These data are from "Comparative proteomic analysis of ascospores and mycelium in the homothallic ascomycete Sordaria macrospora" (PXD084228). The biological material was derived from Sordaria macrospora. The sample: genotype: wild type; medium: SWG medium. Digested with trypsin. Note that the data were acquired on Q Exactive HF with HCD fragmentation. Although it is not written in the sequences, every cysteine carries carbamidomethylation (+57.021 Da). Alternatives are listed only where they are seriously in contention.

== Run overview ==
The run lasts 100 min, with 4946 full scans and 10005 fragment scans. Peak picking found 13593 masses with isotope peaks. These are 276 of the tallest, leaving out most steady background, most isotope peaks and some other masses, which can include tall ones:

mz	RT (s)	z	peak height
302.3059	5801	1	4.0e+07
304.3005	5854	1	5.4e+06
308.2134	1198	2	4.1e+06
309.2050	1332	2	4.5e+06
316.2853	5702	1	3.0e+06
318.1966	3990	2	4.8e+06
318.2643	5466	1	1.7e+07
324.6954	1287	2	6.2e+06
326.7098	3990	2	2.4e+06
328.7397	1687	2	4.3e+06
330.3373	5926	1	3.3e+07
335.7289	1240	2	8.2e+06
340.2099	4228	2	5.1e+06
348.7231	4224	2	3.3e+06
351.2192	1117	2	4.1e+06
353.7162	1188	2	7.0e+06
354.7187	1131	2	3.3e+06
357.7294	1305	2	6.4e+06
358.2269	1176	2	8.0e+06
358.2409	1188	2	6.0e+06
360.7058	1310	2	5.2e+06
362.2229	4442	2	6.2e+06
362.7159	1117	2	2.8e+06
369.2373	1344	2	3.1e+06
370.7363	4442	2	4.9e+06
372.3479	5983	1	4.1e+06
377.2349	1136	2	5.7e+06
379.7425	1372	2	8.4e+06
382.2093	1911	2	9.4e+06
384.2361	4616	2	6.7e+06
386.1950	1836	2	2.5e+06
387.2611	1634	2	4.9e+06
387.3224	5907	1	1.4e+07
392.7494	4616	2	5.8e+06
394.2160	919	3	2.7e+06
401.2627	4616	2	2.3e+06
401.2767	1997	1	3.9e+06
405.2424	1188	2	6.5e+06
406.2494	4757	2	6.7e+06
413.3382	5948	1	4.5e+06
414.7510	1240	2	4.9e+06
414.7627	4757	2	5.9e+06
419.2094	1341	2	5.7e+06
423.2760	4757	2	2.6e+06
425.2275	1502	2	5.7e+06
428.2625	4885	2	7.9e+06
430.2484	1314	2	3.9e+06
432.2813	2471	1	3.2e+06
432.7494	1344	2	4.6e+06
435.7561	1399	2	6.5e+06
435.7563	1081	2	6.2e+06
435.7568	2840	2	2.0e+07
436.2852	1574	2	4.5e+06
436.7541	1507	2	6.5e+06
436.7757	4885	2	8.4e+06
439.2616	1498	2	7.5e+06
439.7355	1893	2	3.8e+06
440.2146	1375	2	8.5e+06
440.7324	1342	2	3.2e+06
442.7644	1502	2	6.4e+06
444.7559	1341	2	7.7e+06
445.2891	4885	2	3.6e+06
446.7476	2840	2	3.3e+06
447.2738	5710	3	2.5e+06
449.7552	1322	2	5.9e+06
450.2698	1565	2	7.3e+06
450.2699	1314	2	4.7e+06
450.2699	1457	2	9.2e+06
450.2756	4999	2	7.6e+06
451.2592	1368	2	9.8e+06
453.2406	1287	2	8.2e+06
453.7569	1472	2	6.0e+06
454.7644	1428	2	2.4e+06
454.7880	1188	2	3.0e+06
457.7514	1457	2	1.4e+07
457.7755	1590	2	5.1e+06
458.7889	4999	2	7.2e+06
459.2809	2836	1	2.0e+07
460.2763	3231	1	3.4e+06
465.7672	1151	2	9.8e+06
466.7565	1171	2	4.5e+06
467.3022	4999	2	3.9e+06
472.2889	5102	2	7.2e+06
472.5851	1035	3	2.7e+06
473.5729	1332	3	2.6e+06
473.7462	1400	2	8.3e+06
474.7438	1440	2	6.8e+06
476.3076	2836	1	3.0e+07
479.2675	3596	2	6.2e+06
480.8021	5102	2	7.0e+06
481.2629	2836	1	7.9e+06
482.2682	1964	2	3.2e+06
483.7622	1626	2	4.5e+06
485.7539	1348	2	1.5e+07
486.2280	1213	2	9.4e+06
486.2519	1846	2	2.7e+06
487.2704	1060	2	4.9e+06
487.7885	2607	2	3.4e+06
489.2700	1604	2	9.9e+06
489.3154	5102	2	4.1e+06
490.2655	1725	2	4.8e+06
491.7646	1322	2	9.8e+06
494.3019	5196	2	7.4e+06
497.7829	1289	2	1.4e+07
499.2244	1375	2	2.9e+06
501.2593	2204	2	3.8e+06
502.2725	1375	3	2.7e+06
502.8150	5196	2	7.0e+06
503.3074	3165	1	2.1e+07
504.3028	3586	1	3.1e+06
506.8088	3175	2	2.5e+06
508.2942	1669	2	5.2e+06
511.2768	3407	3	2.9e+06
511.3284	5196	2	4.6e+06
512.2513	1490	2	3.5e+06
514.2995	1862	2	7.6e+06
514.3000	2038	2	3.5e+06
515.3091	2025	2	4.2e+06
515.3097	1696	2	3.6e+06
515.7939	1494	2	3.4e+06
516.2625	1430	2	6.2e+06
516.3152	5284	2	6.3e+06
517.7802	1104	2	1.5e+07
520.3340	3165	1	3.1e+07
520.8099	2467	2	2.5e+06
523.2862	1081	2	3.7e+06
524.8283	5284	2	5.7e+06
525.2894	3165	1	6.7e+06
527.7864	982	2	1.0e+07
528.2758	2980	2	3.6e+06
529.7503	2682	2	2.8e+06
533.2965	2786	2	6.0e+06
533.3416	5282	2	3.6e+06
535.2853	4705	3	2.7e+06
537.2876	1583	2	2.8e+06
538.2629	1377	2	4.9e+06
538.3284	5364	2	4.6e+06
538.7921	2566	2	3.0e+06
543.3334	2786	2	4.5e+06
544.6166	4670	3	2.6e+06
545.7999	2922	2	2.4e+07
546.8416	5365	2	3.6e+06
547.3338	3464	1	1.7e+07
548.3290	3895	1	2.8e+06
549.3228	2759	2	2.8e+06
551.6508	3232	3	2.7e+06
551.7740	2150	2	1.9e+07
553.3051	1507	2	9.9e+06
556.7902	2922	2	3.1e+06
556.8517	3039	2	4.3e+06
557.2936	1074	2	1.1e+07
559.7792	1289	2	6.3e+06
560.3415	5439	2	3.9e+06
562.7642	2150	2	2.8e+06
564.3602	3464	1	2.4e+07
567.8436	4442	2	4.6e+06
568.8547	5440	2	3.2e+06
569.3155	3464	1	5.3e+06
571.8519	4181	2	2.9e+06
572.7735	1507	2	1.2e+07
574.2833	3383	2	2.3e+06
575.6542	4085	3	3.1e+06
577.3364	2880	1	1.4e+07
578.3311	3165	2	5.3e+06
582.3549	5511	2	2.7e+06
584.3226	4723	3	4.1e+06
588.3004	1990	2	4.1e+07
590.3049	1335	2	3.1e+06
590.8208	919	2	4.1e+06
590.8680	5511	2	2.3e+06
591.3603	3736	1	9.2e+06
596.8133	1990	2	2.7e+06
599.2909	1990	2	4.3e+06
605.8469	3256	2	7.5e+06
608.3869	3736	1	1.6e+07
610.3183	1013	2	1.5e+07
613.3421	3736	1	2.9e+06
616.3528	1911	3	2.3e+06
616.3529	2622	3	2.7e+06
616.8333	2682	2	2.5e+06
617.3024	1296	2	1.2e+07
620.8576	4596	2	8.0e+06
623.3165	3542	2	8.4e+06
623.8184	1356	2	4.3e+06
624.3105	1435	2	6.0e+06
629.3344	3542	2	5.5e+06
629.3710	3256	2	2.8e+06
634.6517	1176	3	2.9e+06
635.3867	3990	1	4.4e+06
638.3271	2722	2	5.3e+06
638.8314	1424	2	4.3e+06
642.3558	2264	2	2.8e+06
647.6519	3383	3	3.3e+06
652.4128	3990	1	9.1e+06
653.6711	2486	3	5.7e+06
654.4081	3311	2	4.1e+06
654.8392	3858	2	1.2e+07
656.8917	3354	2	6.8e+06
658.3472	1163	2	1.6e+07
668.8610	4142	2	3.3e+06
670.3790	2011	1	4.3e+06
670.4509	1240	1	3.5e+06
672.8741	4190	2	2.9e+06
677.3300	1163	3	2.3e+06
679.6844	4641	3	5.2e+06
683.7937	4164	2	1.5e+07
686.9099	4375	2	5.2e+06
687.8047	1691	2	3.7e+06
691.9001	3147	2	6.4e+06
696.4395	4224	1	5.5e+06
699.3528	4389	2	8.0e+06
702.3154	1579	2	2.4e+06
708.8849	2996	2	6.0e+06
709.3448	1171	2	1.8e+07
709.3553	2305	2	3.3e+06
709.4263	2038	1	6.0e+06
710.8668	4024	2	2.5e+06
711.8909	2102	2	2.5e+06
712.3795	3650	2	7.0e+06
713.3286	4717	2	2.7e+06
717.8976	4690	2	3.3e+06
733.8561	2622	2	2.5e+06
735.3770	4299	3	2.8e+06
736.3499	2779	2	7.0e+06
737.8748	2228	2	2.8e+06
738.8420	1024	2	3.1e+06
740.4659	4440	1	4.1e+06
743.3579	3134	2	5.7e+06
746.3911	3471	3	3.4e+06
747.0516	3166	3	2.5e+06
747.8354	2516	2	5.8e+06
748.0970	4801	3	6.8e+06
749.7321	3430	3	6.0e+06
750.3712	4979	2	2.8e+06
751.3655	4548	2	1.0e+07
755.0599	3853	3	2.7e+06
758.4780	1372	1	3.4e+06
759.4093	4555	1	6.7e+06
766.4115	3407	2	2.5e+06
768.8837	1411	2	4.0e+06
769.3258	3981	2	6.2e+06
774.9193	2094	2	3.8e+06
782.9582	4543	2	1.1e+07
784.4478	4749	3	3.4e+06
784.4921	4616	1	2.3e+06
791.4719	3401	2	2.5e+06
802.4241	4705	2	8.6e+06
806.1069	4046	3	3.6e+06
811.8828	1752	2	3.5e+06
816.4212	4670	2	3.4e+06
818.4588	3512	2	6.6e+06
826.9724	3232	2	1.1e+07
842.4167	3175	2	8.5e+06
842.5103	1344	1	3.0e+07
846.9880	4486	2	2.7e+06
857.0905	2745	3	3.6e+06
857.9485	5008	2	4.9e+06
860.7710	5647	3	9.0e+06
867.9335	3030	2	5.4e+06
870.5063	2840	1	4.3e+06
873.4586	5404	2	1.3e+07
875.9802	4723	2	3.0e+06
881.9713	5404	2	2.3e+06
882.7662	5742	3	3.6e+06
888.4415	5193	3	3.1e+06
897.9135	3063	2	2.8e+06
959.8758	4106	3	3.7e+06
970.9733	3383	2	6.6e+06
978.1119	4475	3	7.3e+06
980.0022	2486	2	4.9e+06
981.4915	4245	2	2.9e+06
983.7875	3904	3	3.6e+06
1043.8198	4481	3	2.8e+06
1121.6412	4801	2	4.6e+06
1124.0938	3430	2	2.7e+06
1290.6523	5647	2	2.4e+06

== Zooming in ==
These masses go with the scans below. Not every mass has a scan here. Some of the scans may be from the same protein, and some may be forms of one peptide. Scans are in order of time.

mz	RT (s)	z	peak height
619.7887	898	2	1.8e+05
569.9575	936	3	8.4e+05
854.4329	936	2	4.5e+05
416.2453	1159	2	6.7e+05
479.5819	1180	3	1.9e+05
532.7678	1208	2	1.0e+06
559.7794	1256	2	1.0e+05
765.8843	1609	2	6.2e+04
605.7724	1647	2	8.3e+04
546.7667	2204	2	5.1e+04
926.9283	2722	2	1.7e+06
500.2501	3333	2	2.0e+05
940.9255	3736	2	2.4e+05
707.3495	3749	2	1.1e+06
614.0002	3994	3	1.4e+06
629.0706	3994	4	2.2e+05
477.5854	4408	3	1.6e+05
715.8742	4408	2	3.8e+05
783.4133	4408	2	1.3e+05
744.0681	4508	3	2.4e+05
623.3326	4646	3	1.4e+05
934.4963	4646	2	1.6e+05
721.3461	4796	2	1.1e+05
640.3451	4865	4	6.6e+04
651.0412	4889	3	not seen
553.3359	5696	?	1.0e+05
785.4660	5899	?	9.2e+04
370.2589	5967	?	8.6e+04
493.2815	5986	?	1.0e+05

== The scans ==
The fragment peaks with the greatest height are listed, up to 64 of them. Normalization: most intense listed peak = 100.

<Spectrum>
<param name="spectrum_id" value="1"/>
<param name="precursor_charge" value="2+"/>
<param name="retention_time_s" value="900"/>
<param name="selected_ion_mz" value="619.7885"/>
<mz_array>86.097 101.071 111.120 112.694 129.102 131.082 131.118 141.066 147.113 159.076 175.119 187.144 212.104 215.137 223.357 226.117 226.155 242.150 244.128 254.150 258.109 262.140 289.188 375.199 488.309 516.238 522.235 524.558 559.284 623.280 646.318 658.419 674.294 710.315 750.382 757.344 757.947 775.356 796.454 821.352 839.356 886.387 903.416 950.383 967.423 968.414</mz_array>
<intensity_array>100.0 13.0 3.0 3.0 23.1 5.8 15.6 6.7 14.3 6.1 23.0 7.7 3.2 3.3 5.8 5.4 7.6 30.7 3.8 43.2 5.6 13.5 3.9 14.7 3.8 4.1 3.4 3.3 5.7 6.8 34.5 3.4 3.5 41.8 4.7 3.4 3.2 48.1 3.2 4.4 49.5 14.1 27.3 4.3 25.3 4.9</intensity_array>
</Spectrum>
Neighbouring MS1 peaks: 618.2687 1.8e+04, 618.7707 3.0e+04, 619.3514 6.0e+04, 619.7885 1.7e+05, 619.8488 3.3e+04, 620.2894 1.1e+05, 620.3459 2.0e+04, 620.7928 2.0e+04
Best match: GTLQESTM(ox)AER, 0.99
Fragment ions: 175.119 = y1 +R, 375.199 = y3 +AE, 522.235 = y4 +M(ox), 623.280 = y5 +T, 710.315 = y6 +S, 839.356 = y7 +E, 967.423 = y8 +Q, 159.076 = b2 +GT, 559.284 = y5-CH4SO, 646.318 = y6-CH4SO, 775.356 = y7-CH4SO, 821.352 = y7-H2O, 903.416 = y8-CH4SO, 950.383 = y8-NH3, 141.066 = b2-H2O, 254.150 = b3-H2O, 131.082 = a2, 187.144 = int TL-CO, 215.137 = int TL, 242.150 = int LQ, 258.109 = int QE, 86.097 = Imm-L/I, 101.071 = Imm-Q

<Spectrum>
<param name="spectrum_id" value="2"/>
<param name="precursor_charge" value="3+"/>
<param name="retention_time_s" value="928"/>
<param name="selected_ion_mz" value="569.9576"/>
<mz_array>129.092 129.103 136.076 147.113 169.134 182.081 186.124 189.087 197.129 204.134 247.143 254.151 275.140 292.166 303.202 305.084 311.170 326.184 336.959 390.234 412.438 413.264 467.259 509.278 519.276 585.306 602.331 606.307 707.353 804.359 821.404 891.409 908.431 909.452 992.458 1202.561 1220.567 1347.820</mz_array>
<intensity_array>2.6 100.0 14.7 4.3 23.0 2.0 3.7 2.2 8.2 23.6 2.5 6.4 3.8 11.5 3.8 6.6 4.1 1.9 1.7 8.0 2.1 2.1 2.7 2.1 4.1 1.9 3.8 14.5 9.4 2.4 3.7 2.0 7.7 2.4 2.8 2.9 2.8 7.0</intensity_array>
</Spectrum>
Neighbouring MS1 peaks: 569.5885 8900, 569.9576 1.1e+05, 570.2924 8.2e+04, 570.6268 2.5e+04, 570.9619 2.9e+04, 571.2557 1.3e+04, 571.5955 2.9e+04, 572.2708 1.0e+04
Best match: YKPVGGPTSNTSESVGK, 0.99
Fragment ions: 147.113 = y1 +K, 204.134 = y2 +G, 303.202 = y3 +V, 390.234 = y4 +S, 519.276 = y5 +E, 606.307 = y6 +S, 707.353 = y7 +T, 821.404 = y8 +N, 908.431 = y9 +S, 1220.567 = y13, 292.166 = b2 +YK, 602.331 = b6, 129.103 = y1-H2O, 186.124 = y2-H2O, 891.409 = y9-NH3, 992.458 = y10-NH3, 1202.561 = y13-H2O, 275.140 = b2-NH3, 585.306 = b6-NH3, 169.134 = int PV-CO, 189.087 = int TS, 197.129 = int PV, 254.151 = int PVG, 311.170 = int PVGG, 136.076 = Imm-Y

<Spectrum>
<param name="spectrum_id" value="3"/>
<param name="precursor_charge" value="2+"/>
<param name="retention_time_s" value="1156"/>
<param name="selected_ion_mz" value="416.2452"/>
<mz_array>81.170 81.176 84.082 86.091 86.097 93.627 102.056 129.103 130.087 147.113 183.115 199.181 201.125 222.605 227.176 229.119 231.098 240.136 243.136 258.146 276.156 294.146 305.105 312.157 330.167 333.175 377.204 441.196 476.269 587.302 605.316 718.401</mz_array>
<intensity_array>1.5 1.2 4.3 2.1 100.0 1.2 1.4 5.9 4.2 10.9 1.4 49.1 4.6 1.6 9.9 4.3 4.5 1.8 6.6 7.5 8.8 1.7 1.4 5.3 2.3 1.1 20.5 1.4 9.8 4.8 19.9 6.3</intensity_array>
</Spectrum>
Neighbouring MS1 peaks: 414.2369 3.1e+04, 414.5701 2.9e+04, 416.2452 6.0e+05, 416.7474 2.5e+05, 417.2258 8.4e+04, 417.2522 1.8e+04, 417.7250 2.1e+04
Best match: LLEVTEK, 0.99
Fragment ions: 147.113 = y1 +K, 276.156 = y2 +E, 377.204 = y3 +T, 476.269 = y4 +V, 605.316 = y5 +E, 718.401 = y6 +L, 227.176 = b2 +LL, 129.103 = y1-H2O, 130.087 = y1-NH3, 258.146 = y2-H2O, 587.302 = y5-H2O, 199.181 = a2, 183.115 = int VT-H2O, 201.125 = int VT, 229.119 = int EV, 231.098 = int TE, 243.136 = int LE, 312.157 = int EVT-H2O, 330.167 = int EVT, 84.082 = Imm-K-NH3, 86.097 = Imm-L/I, 102.056 = Imm-E

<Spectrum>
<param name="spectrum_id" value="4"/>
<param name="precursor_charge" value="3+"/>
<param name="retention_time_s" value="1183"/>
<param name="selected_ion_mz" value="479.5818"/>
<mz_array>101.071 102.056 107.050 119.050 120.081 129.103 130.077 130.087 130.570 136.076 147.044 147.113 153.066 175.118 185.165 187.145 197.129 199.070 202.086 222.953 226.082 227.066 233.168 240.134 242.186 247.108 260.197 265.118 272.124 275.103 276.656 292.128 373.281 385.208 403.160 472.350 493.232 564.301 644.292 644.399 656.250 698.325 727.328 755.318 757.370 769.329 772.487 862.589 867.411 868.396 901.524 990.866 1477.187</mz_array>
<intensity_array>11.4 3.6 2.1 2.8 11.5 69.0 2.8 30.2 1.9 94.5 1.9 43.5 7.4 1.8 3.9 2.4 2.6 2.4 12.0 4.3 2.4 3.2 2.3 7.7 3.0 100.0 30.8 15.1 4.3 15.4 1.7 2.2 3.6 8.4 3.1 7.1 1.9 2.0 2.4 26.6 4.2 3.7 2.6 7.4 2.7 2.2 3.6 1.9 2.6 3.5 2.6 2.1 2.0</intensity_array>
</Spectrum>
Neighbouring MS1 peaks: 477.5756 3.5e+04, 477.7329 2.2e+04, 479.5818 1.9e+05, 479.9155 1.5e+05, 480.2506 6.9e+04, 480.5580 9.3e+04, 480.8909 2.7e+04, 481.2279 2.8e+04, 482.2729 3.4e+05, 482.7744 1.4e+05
Best match: EYQDEKGDVILK, 0.99
Fragment ions: 147.113 = y1 +K, 260.197 = y2 +L, 373.281 = y3 +I, 187.145 = y3^2, 472.350 = y4 +V, 644.399 = y6 +GD, 772.487 = y7 +K, 129.103 = y1-H2O, 130.087 = y1-NH3, 242.186 = y2-H2O, 564.301 = y10-NH3^2, 275.103 = b2-H2O, 403.160 = b3-H2O, 102.056 = a1, 265.118 = a2, 272.124 = int GDV, 292.128 = int YQ, 385.208 = int GDVI, 101.071 = Imm-Q, 136.076 = Imm-Y

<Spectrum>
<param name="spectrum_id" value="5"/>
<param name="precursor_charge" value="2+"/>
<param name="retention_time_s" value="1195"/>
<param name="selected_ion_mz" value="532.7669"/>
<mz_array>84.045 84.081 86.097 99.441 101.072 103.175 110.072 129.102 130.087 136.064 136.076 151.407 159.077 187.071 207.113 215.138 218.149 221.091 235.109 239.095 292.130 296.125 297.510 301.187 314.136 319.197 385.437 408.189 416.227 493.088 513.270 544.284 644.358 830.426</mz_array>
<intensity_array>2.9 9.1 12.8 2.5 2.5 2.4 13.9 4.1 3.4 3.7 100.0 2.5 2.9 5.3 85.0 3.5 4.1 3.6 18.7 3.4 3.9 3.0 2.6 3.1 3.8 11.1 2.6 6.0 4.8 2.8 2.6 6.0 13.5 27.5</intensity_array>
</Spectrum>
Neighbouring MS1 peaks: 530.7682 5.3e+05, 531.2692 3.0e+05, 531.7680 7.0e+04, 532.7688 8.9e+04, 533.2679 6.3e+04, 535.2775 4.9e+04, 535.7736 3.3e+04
Best match: AYGELPDTAK, 0.99
Fragment ions: 218.149 = y2 +AK, 319.197 = y3 +T, 644.358 = y6 +LPD, 830.426 = y8 +GE, 235.109 = b2 +AY, 292.130 = b3 +G, 129.102 = y1-H2O, 130.087 = y1-NH3, 301.187 = y3-H2O, 513.270 = y5-H2O, 207.113 = a2, 159.077 = int GE-CO, 187.071 = int GE, 221.091 = int YG, 296.125 = int PDT-H2O, 314.136 = int PDT, 84.045 = Imm-E-H2O, 84.081 = Imm-K-NH3, 86.097 = Imm-L/I, 136.076 = Imm-Y

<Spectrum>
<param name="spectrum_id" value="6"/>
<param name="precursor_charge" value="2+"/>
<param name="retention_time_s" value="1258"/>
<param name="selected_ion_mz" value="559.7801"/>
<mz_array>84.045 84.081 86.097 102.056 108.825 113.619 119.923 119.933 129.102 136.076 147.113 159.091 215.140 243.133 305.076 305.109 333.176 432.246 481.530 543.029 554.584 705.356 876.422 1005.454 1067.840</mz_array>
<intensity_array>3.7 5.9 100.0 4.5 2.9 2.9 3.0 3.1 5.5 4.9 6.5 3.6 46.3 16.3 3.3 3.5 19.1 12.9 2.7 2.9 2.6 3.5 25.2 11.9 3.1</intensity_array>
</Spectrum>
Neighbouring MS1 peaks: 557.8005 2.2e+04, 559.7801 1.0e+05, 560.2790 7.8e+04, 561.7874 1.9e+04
Best match: IEGNSWVGEK, 0.99
Fragment ions: 147.113 = y1 +K, 333.176 = y3 +GE, 432.246 = y4 +V, 705.356 = y6 +SW, 876.422 = y8 +GN, 1005.454 = y9 +E, 243.133 = b2 +IE, 129.102 = y1-H2O, 215.140 = a2, 84.045 = Imm-E-H2O, 84.081 = Imm-K-NH3, 86.097 = Imm-L/I, 102.056 = Imm-E, 159.091 = Imm-W

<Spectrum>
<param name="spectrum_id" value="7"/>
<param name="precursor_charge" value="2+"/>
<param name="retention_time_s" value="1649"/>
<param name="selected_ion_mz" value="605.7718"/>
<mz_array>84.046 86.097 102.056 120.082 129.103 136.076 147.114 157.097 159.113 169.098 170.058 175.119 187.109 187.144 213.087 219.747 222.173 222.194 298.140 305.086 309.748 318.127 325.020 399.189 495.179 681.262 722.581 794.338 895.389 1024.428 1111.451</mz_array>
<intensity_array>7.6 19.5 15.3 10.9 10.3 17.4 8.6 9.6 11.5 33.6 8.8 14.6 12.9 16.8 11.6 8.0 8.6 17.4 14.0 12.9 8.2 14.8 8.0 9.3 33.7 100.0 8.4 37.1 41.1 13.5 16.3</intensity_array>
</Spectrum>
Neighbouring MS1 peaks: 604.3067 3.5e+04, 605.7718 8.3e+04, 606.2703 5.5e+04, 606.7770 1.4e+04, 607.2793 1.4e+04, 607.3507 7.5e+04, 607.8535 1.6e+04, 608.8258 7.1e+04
Best match: VSETIWCCR, 0.99
Fragment ions: 175.119 = y1 +R, 495.179 = y3 +CC, 681.262 = y4 +W, 794.338 = y5 +I, 895.389 = y6 +T, 1024.428 = y7 +E, 1111.451 = y8 +S, 187.109 = b2 +VS, 318.127 = y2-NH3, 169.098 = b2-H2O, 298.140 = b3-H2O, 399.189 = b4-H2O, 159.113 = a2, 86.097 = Imm-L/I, 102.056 = Imm-E

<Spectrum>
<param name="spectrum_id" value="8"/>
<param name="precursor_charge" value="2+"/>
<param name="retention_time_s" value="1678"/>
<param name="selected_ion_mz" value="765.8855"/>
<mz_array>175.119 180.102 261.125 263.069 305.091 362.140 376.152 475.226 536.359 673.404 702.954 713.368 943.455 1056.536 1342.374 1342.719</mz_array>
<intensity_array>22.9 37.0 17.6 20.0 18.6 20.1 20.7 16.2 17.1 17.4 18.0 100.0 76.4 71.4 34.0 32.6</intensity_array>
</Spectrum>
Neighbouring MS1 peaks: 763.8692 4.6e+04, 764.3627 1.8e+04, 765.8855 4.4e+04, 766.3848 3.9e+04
Best match: IM(ox)DVLTEPGQQAGR, 0.90
Fragment ions: 175.119 = y1 +R, 713.368 = y7, 943.455 = y9 +TE, 1056.536 = y10 +L, 261.125 = b2 +IM(ox), 376.152 = b3 +D, 475.226 = b4 +V, 263.069 = int M(ox)D

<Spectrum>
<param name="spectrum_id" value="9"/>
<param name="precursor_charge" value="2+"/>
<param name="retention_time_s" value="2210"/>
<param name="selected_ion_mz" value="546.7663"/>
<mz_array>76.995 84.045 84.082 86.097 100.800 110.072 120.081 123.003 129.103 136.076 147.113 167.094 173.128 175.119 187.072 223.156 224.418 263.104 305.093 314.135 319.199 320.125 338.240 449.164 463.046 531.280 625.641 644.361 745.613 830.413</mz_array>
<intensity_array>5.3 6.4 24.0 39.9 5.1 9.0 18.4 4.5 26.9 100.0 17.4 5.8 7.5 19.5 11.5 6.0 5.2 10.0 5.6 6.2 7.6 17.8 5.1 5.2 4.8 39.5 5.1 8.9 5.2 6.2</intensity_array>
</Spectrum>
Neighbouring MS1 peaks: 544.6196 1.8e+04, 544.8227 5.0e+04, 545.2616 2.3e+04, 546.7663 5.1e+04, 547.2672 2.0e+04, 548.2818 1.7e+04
Against scan 5, the neutral mass is about 28.00 Da heavier. The peaks in common include scan 5's y3, y6 and y8. Shifted by that mass: scan 5's b2 to 263.104, b3 to 320.125.
Best match: (fo)-AYGELPDTAK, 0.90
Fragment ions: 147.113 = y1 +K, 319.199 = y3 +TA, 531.280 = y5 +PD, 644.361 = y6 +L, 830.413 = y8 +GE, 263.104 = b2 +(fo)-AY, 320.125 = b3 +G, 449.164 = b4 +E, 129.103 = y1-H2O, 187.072 = int GE, 314.135 = int PDT, 84.045 = Imm-E-H2O, 84.082 = Imm-K-NH3, 86.097 = Imm-L/I, 136.076 = Imm-Y

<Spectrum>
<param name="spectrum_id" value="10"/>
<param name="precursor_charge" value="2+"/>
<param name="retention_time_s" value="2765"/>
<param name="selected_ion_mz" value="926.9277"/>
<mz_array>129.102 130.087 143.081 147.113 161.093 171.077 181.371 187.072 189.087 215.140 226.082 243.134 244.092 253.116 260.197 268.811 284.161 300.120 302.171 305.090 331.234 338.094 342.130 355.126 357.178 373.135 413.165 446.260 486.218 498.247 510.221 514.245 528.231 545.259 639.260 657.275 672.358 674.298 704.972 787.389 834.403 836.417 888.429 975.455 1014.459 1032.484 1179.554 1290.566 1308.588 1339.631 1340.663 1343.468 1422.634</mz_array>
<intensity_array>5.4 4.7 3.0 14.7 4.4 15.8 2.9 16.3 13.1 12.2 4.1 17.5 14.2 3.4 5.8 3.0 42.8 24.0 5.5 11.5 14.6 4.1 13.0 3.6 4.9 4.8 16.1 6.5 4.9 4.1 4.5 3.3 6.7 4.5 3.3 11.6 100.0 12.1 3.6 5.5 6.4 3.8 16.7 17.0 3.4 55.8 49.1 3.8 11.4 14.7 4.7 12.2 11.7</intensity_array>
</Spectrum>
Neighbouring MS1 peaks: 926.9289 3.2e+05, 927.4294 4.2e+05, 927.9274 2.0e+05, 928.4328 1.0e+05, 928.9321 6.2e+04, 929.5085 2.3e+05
Best match: STLENEFGSTDPEDAIK, 0.99
Fragment ions: 147.113 = y1 +K, 260.197 = y2 +I, 331.234 = y3 +A, 446.260 = y4 +D, 672.358 = y6 +PE, 787.389 = y7 +D, 888.429 = y8 +T, 975.455 = y9 +S, 1032.484 = y10 +G, 1179.554 = y11 +F, 1308.588 = y12 +E, 1422.634 = y13 +N, 189.087 = b2 +ST, 302.171 = b3 +L, 545.259 = b5 +EN, 674.298 = b6 +E, 129.102 = y1-H2O, 130.087 = y1-NH3, 171.077 = b2-H2O, 284.161 = b3-H2O, 528.231 = b5-NH3, 657.275 = b6-NH3, 161.093 = a2, 187.072 = int DA, 215.140 = int TL, 226.082 = int EN-H2O, 243.134 = int LE, 244.092 = int EN, 342.130 = int DPE, 355.126 = int ENE-H2O, 357.178 = int LEN, 373.135 = int ENE, 413.165 = int PEDA, 486.218 = int LENE

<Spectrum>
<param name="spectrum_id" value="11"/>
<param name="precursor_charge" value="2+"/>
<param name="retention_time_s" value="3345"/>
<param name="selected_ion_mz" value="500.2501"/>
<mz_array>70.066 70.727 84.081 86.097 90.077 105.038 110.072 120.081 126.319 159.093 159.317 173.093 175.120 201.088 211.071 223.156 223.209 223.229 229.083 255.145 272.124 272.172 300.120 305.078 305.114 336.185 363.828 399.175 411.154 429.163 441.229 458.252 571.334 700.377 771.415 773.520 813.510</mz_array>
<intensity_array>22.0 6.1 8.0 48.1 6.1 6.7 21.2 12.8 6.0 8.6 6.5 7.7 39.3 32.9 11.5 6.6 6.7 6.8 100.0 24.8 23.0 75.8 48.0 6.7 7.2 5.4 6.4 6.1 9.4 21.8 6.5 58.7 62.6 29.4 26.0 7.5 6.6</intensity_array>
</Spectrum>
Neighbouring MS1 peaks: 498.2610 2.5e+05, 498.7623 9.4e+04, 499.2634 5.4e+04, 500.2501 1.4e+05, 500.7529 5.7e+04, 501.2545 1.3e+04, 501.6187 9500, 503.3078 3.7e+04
Best match: (fo)-EAAELWPR, 0.90
Fragment ions: 175.120 = y1 +R, 272.172 = y2 +P, 458.252 = y3 +W, 571.334 = y4 +L, 700.377 = y5 +E, 771.415 = y6 +A, 229.083 = b2 +(fo)-EA, 300.120 = b3 +A, 429.163 = b4 +E, 255.145 = y2-NH3, 441.229 = y3-NH3, 211.071 = b2-H2O, 411.154 = b4-H2O, 201.088 = a2, 272.124 = a3, 70.066 = Imm-P, 86.097 = Imm-L/I, 159.093 = Imm-W

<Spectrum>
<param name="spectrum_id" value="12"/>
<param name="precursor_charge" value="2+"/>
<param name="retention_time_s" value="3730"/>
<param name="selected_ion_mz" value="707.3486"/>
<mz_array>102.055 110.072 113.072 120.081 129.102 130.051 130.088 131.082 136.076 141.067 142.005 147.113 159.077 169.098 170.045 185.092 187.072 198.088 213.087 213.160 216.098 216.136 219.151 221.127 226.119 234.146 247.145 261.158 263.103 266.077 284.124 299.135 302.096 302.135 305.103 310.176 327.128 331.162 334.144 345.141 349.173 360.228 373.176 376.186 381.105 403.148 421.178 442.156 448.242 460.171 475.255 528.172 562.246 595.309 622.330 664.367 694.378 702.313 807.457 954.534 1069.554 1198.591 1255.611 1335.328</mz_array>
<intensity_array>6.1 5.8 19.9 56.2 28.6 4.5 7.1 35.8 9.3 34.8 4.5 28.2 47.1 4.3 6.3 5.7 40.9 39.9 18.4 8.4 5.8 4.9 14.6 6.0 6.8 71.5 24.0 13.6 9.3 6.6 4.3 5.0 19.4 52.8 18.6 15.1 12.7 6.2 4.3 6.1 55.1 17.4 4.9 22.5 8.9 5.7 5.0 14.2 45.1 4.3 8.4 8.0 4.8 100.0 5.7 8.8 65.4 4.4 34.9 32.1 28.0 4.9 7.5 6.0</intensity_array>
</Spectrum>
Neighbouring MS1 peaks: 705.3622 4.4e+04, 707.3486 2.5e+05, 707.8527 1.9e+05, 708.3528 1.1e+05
Best match: GTGEDFLVFVDSK, 0.99
Fragment ions: 147.113 = y1 +K, 234.146 = y2 +S, 349.173 = y3 +D, 448.242 = y4 +V, 595.309 = y5 +F, 694.378 = y6 +V, 807.457 = y7 +L, 954.534 = y8 +F, 1069.554 = y9 +D, 1198.591 = y10 +E, 1255.611 = y11 +G, 159.077 = b2 +GT, 216.098 = b3 +G, 345.141 = b4 +E, 460.171 = b5 +D, 129.102 = y1-H2O, 130.088 = y1-NH3, 216.136 = y2-H2O, 331.162 = y3-H2O, 141.067 = b2-H2O, 198.088 = b3-H2O, 327.128 = b4-H2O, 442.156 = b5-H2O, 702.313 = b7-H2O, 131.082 = a2, 187.072 = int GE, 213.160 = int LV, 219.151 = int VF-CO, 247.145 = int VF, 261.158 = int FL, 263.103 = int DF, 284.124 = int VDS-H2O, 302.096 = int GED, 302.135 = int VDS, 360.228 = int FLV, 376.186 = int DFL, 403.148 = int TGED, 475.255 = int DFLV, 102.055 = Imm-E, 120.081 = Imm-F

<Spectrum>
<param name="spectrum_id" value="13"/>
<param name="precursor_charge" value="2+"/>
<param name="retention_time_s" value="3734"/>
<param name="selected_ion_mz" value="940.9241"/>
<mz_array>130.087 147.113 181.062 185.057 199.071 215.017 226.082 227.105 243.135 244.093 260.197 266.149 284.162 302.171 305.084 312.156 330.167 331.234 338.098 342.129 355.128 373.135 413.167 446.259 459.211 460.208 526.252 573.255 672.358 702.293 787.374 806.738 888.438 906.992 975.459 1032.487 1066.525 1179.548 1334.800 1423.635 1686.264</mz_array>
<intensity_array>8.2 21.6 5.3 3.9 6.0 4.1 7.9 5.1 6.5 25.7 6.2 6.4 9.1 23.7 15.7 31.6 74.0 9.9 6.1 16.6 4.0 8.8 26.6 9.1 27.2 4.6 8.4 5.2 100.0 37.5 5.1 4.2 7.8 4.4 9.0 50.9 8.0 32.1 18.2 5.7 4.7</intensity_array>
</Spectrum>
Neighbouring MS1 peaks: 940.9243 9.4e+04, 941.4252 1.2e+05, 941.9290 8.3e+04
Compared with scan 10, the neutral mass is about 27.99 Da heavier. The peaks in common include that scan's y3, y4, y6, y7, y8, y9, y10 and y11. Moved by the same mass: scan 10's b3 to 330.167, b5 to 573.255, b6 to 702.293.
Best match: (fo)-STLENEFGSTDPEDAIK, 0.90
Fragment ions: 147.113 = y1 +K, 260.197 = y2 +I, 331.234 = y3 +A, 446.259 = y4 +D, 672.358 = y6 +PE, 787.374 = y7 +D, 888.438 = y8 +T, 975.459 = y9 +S, 1032.487 = y10 +G, 1179.548 = y11 +F, 330.167 = b3 +(fo)-STL, 459.211 = b4 +E, 573.255 = b5 +N, 702.293 = b6 +E, 130.087 = y1-NH3, 199.071 = b2-H2O, 312.156 = b3-H2O, 302.171 = a3, 226.082 = int EN-H2O, 243.135 = int LE, 244.093 = int EN, 342.129 = int DPE, 373.135 = int ENE, 413.167 = int PEDA, 526.252 = int PEDAI

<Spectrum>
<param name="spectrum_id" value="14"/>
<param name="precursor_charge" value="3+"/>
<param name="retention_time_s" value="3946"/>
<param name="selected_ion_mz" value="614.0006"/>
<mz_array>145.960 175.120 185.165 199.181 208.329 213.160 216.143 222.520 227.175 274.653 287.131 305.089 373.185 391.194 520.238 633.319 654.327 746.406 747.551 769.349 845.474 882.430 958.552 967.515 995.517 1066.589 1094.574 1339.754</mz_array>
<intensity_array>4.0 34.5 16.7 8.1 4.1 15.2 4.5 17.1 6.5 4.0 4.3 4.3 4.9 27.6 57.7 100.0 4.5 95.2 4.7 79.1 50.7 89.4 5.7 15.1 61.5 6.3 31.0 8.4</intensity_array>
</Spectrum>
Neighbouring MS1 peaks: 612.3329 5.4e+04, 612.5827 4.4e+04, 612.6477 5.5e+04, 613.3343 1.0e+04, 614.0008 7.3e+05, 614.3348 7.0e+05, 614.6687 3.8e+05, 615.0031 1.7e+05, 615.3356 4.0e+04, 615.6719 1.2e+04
Best match: GPVREDDILVLLESER, 0.99
Fragment ions: 175.120 = y1 +R, 391.194 = y3 +SE, 520.238 = y4 +E, 633.319 = y5 +L, 746.406 = y6 +L, 845.474 = y7 +V, 958.552 = y8 +L, 654.327 = b6, 769.349 = b7 +D, 882.430 = b8 +I, 995.517 = b9 +L, 1094.574 = b10 +V, 287.131 = y2-NH3, 373.185 = y3-H2O, 1066.589 = a10, 185.165 = int LV-CO, 199.181 = int IL-CO, 213.160 = int LV, 227.175 = int IL

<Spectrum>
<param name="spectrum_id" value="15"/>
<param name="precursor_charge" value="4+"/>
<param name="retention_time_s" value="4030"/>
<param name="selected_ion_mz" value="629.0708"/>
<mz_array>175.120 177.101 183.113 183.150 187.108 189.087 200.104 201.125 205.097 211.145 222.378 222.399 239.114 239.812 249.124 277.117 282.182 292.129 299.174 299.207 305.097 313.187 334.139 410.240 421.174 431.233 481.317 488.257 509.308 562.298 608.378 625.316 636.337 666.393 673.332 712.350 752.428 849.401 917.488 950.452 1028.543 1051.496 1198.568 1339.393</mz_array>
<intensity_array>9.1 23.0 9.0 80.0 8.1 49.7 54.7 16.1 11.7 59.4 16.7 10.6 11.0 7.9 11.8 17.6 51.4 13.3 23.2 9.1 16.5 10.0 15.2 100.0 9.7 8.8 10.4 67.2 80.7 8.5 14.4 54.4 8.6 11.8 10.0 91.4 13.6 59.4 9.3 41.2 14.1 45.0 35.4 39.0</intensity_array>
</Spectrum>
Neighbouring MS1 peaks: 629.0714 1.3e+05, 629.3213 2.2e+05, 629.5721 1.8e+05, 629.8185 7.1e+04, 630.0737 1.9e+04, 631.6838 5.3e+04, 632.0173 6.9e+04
Best match: STPLAQVVSGFEVFTTHSHGAQGR, 0.90
Fragment ions: 175.120 = y1 +R, 431.233 = y4 +AQG, 488.257 = y5 +G, 625.316 = y6 +H, 712.350 = y7 +S, 849.401 = y8 +H, 950.452 = y9 +T, 1051.496 = y10 +T, 1198.568 = y11 +F, 189.087 = b2 +ST, 282.182 = int PLA, 292.129 = int SGF, 313.187 = int LAQ, 334.139 = int GFE, 410.240 = int PLAQ, 421.174 = int SGFE, 509.308 = int PLAQV, 608.378 = int PLAQVV

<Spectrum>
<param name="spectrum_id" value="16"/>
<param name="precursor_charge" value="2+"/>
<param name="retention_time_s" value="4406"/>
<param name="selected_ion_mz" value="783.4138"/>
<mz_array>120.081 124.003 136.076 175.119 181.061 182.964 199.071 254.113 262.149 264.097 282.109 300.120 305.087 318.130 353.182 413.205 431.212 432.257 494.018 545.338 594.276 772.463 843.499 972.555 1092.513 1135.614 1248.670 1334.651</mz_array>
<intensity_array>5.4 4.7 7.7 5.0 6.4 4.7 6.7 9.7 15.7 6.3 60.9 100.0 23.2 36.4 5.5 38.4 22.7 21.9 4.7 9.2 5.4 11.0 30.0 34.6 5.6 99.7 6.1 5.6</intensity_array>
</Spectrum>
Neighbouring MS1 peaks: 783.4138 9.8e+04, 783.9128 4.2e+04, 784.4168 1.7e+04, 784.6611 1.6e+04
Best match: (fo)-STTIYEANILGISR, 0.85; other, 0.15
Fragment ions: 175.119 = y1 +R, 262.149 = y2 +S, 432.257 = y4 +GI, 545.338 = y5 +L, 772.463 = y7 +NI, 843.499 = y8 +A, 972.555 = y9 +E, 1135.614 = y10 +Y, 1248.670 = y11 +I, 318.130 = b3 +(fo)-STT, 431.212 = b4 +I, 594.276 = b5 +Y, 199.071 = b2-H2O, 300.120 = b3-H2O, 413.205 = b4-H2O, 136.076 = Imm-Y

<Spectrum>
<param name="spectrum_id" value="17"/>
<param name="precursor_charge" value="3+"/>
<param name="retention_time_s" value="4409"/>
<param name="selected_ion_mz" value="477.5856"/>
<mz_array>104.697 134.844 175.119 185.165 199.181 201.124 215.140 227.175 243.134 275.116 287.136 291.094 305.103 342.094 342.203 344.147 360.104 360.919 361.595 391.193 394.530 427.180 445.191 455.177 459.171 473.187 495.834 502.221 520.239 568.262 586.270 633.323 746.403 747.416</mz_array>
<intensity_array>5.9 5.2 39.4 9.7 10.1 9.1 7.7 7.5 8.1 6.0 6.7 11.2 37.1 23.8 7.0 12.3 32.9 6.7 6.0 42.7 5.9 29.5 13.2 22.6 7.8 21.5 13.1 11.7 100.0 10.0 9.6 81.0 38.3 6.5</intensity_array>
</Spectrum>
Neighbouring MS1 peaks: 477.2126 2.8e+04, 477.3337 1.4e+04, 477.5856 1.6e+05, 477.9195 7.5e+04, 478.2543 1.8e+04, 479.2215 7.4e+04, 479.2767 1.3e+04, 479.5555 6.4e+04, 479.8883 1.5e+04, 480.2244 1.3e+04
Relative to scan 14, this peptide measures about 409.24 Da lighter. Recurring here: that scan's y1, y3, y4, y5 and y6. Shifted by that mass: scan 14's b7 to 360.104 (b3 here), b8 to 473.187 (b4 here), b9 to 586.270 (b5 here).
Best match: EDDILVLLESER, 0.99
Fragment ions: 175.119 = y1 +R, 391.193 = y3 +SE, 520.239 = y4 +E, 633.323 = y5 +L, 746.403 = y6 +L, 360.104 = b3 +EDD, 473.187 = b4 +I, 586.270 = b5 +L, 287.136 = y2-NH3, 502.221 = y4-H2O, 342.094 = b3-H2O, 455.177 = b4-H2O, 568.262 = b5-H2O, 445.191 = a4, 199.181 = int IL-CO, 215.140 = int LE-CO, 227.175 = int IL, 243.134 = int LE, 342.203 = int DIL, 344.147 = int DDI

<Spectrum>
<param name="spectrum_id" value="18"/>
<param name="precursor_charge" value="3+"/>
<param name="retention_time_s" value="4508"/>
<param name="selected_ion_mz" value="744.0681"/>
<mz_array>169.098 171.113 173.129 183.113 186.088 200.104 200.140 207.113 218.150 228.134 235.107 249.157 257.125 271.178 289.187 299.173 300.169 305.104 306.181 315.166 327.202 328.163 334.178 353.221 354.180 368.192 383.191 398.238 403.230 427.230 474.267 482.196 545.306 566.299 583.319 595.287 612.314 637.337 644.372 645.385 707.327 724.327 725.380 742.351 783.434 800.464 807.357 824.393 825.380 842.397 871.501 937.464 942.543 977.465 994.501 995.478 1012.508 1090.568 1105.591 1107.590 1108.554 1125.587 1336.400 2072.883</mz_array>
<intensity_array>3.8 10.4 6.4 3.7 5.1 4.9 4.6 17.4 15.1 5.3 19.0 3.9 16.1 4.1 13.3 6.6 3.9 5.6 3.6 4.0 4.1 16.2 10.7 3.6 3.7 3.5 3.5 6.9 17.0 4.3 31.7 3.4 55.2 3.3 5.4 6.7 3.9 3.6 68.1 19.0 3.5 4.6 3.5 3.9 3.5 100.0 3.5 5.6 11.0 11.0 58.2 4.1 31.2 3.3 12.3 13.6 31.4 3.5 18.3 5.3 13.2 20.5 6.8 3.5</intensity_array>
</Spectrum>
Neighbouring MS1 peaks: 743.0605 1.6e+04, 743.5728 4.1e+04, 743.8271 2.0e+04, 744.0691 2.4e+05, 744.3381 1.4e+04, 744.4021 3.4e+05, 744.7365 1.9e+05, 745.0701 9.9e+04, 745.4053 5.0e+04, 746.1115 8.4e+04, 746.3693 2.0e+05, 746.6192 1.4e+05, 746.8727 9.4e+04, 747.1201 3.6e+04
Best match: AAANNGLETIGLYAAGVVAANAAK, 0.98
Fragment ions: 218.150 = y2 +AK, 289.187 = y3 +A, 403.230 = y4 +N, 474.267 = y5 +A, 545.306 = y6 +A, 644.372 = y7 +V, 800.464 = y9 +GV, 871.501 = y10 +A, 942.543 = y11 +A, 1105.591 = y12 +Y, 328.163 = b4, 612.314 = b7 +NGL, 842.397 = b9 +ET, 1012.508 = b11 +IG, 1125.587 = b12 +L, 200.140 = y2-H2O, 271.178 = y3-H2O, 783.434 = y9-NH3, 482.196 = b6-NH3, 595.287 = b7-NH3, 724.327 = b8-NH3, 824.393 = b9-H2O, 825.380 = b9-NH3, 937.464 = b10-H2O, 994.501 = b11-H2O, 995.478 = b11-NH3, 1107.590 = b12-H2O, 1108.554 = b12-NH3, 300.169 = a4, 171.113 = int GL, 186.088 = int AN, 200.104 = int AAG, 207.113 = int YA-CO, 228.134 = int AGV, 235.107 = int YA, 257.125 = int AAN, 299.173 = int AAGV, 327.202 = int AGVV, 334.178 = int GLY

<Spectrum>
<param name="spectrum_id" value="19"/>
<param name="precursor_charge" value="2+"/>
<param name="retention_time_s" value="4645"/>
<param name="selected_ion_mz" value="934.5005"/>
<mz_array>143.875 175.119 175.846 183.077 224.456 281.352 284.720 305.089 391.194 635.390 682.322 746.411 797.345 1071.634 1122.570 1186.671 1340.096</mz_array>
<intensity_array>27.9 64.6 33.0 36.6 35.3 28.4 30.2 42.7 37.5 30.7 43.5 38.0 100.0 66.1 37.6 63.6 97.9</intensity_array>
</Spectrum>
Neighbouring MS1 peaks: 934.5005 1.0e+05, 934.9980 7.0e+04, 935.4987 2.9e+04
Best match: (fo)-GPVREDDILVLLESER, 0.40; other, 0.60
Fragment ions: 175.119 = y1 +R, 391.194 = y3 +SE, 746.411 = y6 +LLE, 1071.634 = y9 +ILV, 1186.671 = y10 +D, 183.077 = b2 +(fo)-GP, 682.322 = b6, 797.345 = b7 +D, 1122.570 = b10 +ILV

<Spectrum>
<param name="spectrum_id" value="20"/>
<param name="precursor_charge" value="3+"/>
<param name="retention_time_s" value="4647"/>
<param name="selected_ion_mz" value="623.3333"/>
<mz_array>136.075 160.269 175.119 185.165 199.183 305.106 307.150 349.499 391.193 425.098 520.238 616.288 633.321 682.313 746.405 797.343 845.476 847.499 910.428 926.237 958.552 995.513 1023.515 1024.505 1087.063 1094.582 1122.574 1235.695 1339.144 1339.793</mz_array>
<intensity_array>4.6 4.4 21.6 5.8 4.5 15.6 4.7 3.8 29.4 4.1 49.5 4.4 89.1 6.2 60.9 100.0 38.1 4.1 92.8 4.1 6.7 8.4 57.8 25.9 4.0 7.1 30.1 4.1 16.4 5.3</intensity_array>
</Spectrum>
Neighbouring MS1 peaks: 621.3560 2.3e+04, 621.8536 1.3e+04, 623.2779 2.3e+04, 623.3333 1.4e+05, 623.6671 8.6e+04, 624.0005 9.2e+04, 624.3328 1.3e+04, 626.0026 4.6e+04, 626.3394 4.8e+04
Relative to scan 14, this peptide measures about 28.00 Da heavier. The peaks in common include that scan's y1, y3, y4, y5, y6, y7 and y8. Shifted by that mass: that scan's b6 to 682.313, b7 to 797.343, b8 to 910.428, b9 to 1023.515, b10 to 1122.574.
Best match: (fo)-GPVREDDILVLLESER, 0.75; other, 0.25
Fragment ions: 175.119 = y1 +R, 391.193 = y3 +SE, 520.238 = y4 +E, 633.321 = y5 +L, 746.405 = y6 +L, 845.476 = y7 +V, 958.552 = y8 +L, 682.313 = b6, 797.343 = b7 +D, 910.428 = b8 +I, 1023.515 = b9 +L, 1122.574 = b10 +V, 616.288 = y5-NH3, 995.513 = a9, 1094.582 = a10

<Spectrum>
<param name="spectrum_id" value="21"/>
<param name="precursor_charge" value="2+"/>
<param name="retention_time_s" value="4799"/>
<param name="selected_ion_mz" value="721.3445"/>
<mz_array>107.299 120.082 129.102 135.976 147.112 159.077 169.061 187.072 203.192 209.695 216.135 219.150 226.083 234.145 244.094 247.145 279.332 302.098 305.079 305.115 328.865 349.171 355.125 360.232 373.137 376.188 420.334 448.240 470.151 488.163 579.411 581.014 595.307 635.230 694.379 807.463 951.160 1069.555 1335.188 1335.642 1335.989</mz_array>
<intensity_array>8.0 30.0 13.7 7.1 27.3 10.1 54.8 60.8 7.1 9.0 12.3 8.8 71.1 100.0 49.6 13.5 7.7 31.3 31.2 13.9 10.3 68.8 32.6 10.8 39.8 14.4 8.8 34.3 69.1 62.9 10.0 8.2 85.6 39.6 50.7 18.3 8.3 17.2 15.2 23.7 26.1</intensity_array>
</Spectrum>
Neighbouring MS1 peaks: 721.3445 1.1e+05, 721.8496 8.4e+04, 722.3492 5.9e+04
Compared with scan 12, this peptide measures about 27.99 Da heavier. Recurring here: that scan's y1, y2, y3, y4, y5, y6, y7 and y9. Moved by the same mass: that scan's b2 to 187.072, b3 to 244.094, b4 to 373.137, b5 to 488.163.
Best match: (fo)-GTGEDFLVFVDSK, 0.90
Fragment ions: 147.112 = y1 +K, 234.145 = y2 +S, 349.171 = y3 +D, 448.240 = y4 +V, 595.307 = y5 +F, 694.379 = y6 +V, 807.463 = y7 +L, 1069.555 = y9 +DF, 187.072 = b2 +(fo)-GT, 244.094 = b3 +G, 373.137 = b4 +E, 488.163 = b5 +D, 635.230 = b6 +F, 129.102 = y1-H2O, 216.135 = y2-H2O, 169.061 = b2-H2O, 226.083 = b3-H2O, 355.125 = b4-H2O, 470.151 = b5-H2O, 159.077 = a2, 219.150 = int VF-CO, 247.145 = int VF, 302.098 = int GED, 376.188 = int DFL, 120.082 = Imm-F

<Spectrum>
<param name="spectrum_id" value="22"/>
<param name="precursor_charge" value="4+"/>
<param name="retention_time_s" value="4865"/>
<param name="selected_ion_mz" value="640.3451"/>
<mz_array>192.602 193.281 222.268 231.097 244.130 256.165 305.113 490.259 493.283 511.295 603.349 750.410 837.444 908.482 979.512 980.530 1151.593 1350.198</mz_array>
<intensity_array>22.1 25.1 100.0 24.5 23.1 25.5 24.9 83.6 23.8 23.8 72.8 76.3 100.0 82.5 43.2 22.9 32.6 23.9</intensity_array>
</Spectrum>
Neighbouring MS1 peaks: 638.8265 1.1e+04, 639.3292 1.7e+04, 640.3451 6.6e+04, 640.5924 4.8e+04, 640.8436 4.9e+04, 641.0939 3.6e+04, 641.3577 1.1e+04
Best match: AALTTALTLGTETYATAASFLNTQK, 0.90
Fragment ions: 490.259 = y4, 603.349 = y5 +L, 750.410 = y6 +F, 837.444 = y7 +S, 908.482 = y8 +A, 979.512 = y9 +A, 1151.593 = y11 +AT, 256.165 = b3 +AAL, 231.097 = int TE, 244.130 = int ATA

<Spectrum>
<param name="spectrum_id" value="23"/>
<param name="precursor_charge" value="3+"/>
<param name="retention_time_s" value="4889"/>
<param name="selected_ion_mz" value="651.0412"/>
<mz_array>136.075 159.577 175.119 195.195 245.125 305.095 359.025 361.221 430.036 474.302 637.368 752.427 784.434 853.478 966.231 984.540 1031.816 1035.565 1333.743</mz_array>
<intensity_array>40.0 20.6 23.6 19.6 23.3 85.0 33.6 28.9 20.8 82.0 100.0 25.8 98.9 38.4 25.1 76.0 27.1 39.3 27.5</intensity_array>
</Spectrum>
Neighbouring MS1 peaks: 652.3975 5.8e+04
Best match: VPVQTLNTLSLFYLVSR isolated at M+1, 0.98
Fragment ions: 175.119 = y1 +R, 361.221 = y3 +VS, 474.302 = y4 +L, 637.368 = y5 +Y, 784.434 = y6 +F, 984.540 = y8 +SL, 752.427 = b7, 853.478 = b8 +T, 245.125 = y2-NH3, 1035.565 = b10-H2O, 136.075 = Imm-Y

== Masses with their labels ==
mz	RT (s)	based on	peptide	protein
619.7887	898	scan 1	GTLQESTM(ox)AER	Ribosome maturation protein SDO1/SBDS N-terminal domain-containing protein (A5AC82)
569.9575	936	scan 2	YKPVGGPTSNTSESVGK	Hypervirulence associated protein TUDOR domain-containing protein (A0A8S8ZD80)
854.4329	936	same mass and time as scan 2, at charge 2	YKPVGGPTSNTSESVGK	Hypervirulence associated protein TUDOR domain-containing protein (A0A8S8ZD80)
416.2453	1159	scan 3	LLEVTEK	CAP20 protein (A0A8S8ZSI2)
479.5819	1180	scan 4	EYQDEKGDVILK	Eukaryotic translation initiation factor 1A (A0A8S8ZUY7)
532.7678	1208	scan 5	AYGELPDTAK	Eukaryotic translation initiation factor 1A (A0A8S8ZUY7)
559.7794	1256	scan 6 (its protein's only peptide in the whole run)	IEGNSWVGEK	Succinate dehydrogenase assembly factor 3 (A0A8S8ZXZ1) (rests on one peptide)
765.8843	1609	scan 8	IM(ox)DVLTEPGQQAGR	Hypervirulence associated protein TUDOR domain-containing protein (A0A8S8ZD80)
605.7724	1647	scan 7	VSETIWCCR	Proteasome subunit beta (A0A8S8ZKE0)
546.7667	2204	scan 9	(fo)-AYGELPDTAK	Eukaryotic translation initiation factor 1A (A0A8S8ZUY7)
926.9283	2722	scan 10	STLENEFGSTDPEDAIK	Ribosome maturation protein SDO1/SBDS N-terminal domain-containing protein (A5AC82)
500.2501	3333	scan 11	(fo)-EAAELWPR	60S ribosomal protein L23 (A0A8S8ZX71)
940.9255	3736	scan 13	(fo)-STLENEFGSTDPEDAIK	Ribosome maturation protein SDO1/SBDS N-terminal domain-containing protein (A5AC82)
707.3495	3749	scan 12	GTGEDFLVFVDSK	Ribosome maturation protein SDO1/SBDS N-terminal domain-containing protein (A5AC82)
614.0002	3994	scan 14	GPVREDDILVLLESER	40S ribosomal protein S28 (A0A8S8ZXU8)
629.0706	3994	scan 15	STPLAQVVSGFEVFTTHSHGAQGR	Ribosome maturation protein SDO1/SBDS N-terminal domain-containing protein (A5AC82)
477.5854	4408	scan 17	EDDILVLLESER	40S ribosomal protein S28 (A0A8S8ZXU8)
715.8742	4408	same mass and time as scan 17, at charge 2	EDDILVLLESER	40S ribosomal protein S28 (A0A8S8ZXU8)
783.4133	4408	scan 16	(fo)-STTIYEANILGISR	Hypervirulence associated protein TUDOR domain-containing protein (A0A8S8ZD80)
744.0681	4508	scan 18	AAANNGLETIGLYAAGVVAANAAK	Uncharacterized protein (A0A8S8ZX38)
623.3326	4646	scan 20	(fo)-GPVREDDILVLLESER (uncertain)	40S ribosomal protein S28 (A0A8S8ZXU8), if the peptide is right
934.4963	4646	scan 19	(fo)-GPVREDDILVLLESER (only a guess)	40S ribosomal protein S28 (A0A8S8ZXU8), if the peptide is right
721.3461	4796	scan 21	(fo)-GTGEDFLVFVDSK	Ribosome maturation protein SDO1/SBDS N-terminal domain-containing protein (A5AC82)
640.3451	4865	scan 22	AALTTALTLGTETYATAASFLNTQK	CAP20 protein (A0A8S8ZSI2)
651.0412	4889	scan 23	VPVQTLNTLSLFYLVSR isolated at M+1	Uncharacterized protein (A0A8S8ZX38)
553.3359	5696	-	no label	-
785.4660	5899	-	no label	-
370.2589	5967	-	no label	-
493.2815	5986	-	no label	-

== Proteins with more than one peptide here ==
- Scans 1, 10, 12, 13, 15 and 21: 4 peptides of Ribosome maturation protein SDO1/SBDS N-terminal domain-containing protein (SMACR_04847, A5AC82). These scans cover residues 14-26, 37-60, 67-83 and 89-99 of its 120 residues.
- Scans 2, 8 and 16: 3 peptides of Hypervirulence associated protein TUDOR domain-containing protein (SMACR_12085, A0A8S8ZD80). These scans cover residues 12-42 and 66-79 of its 79 residues.
- Scans 3 and 22: 2 peptides of CAP20 protein (SMACR_08248, A0A8S8ZSI2). These scans cover residues 52-58 and 154-178 of its 192 residues.
- Scans 4, 5 and 9: 2 peptides of Eukaryotic translation initiation factor 1A (SMACR_05206, A0A8S8ZUY7). These scans cover residues 83-94 and 105-114 of its 157 residues.
- Scans 14 and 17: 2 peptides of 40S ribosomal protein S28 (SMACR_03312, A0A8S8ZXU8). These scans cover residues 47-62 of its 68 residues. Scans 19 and 20 may belong here too.
- Scans 18 and 23: 2 peptides of Uncharacterized protein (SMACR_01891, A0A8S8ZX38). These scans cover residues 69-109 of its 152 residues.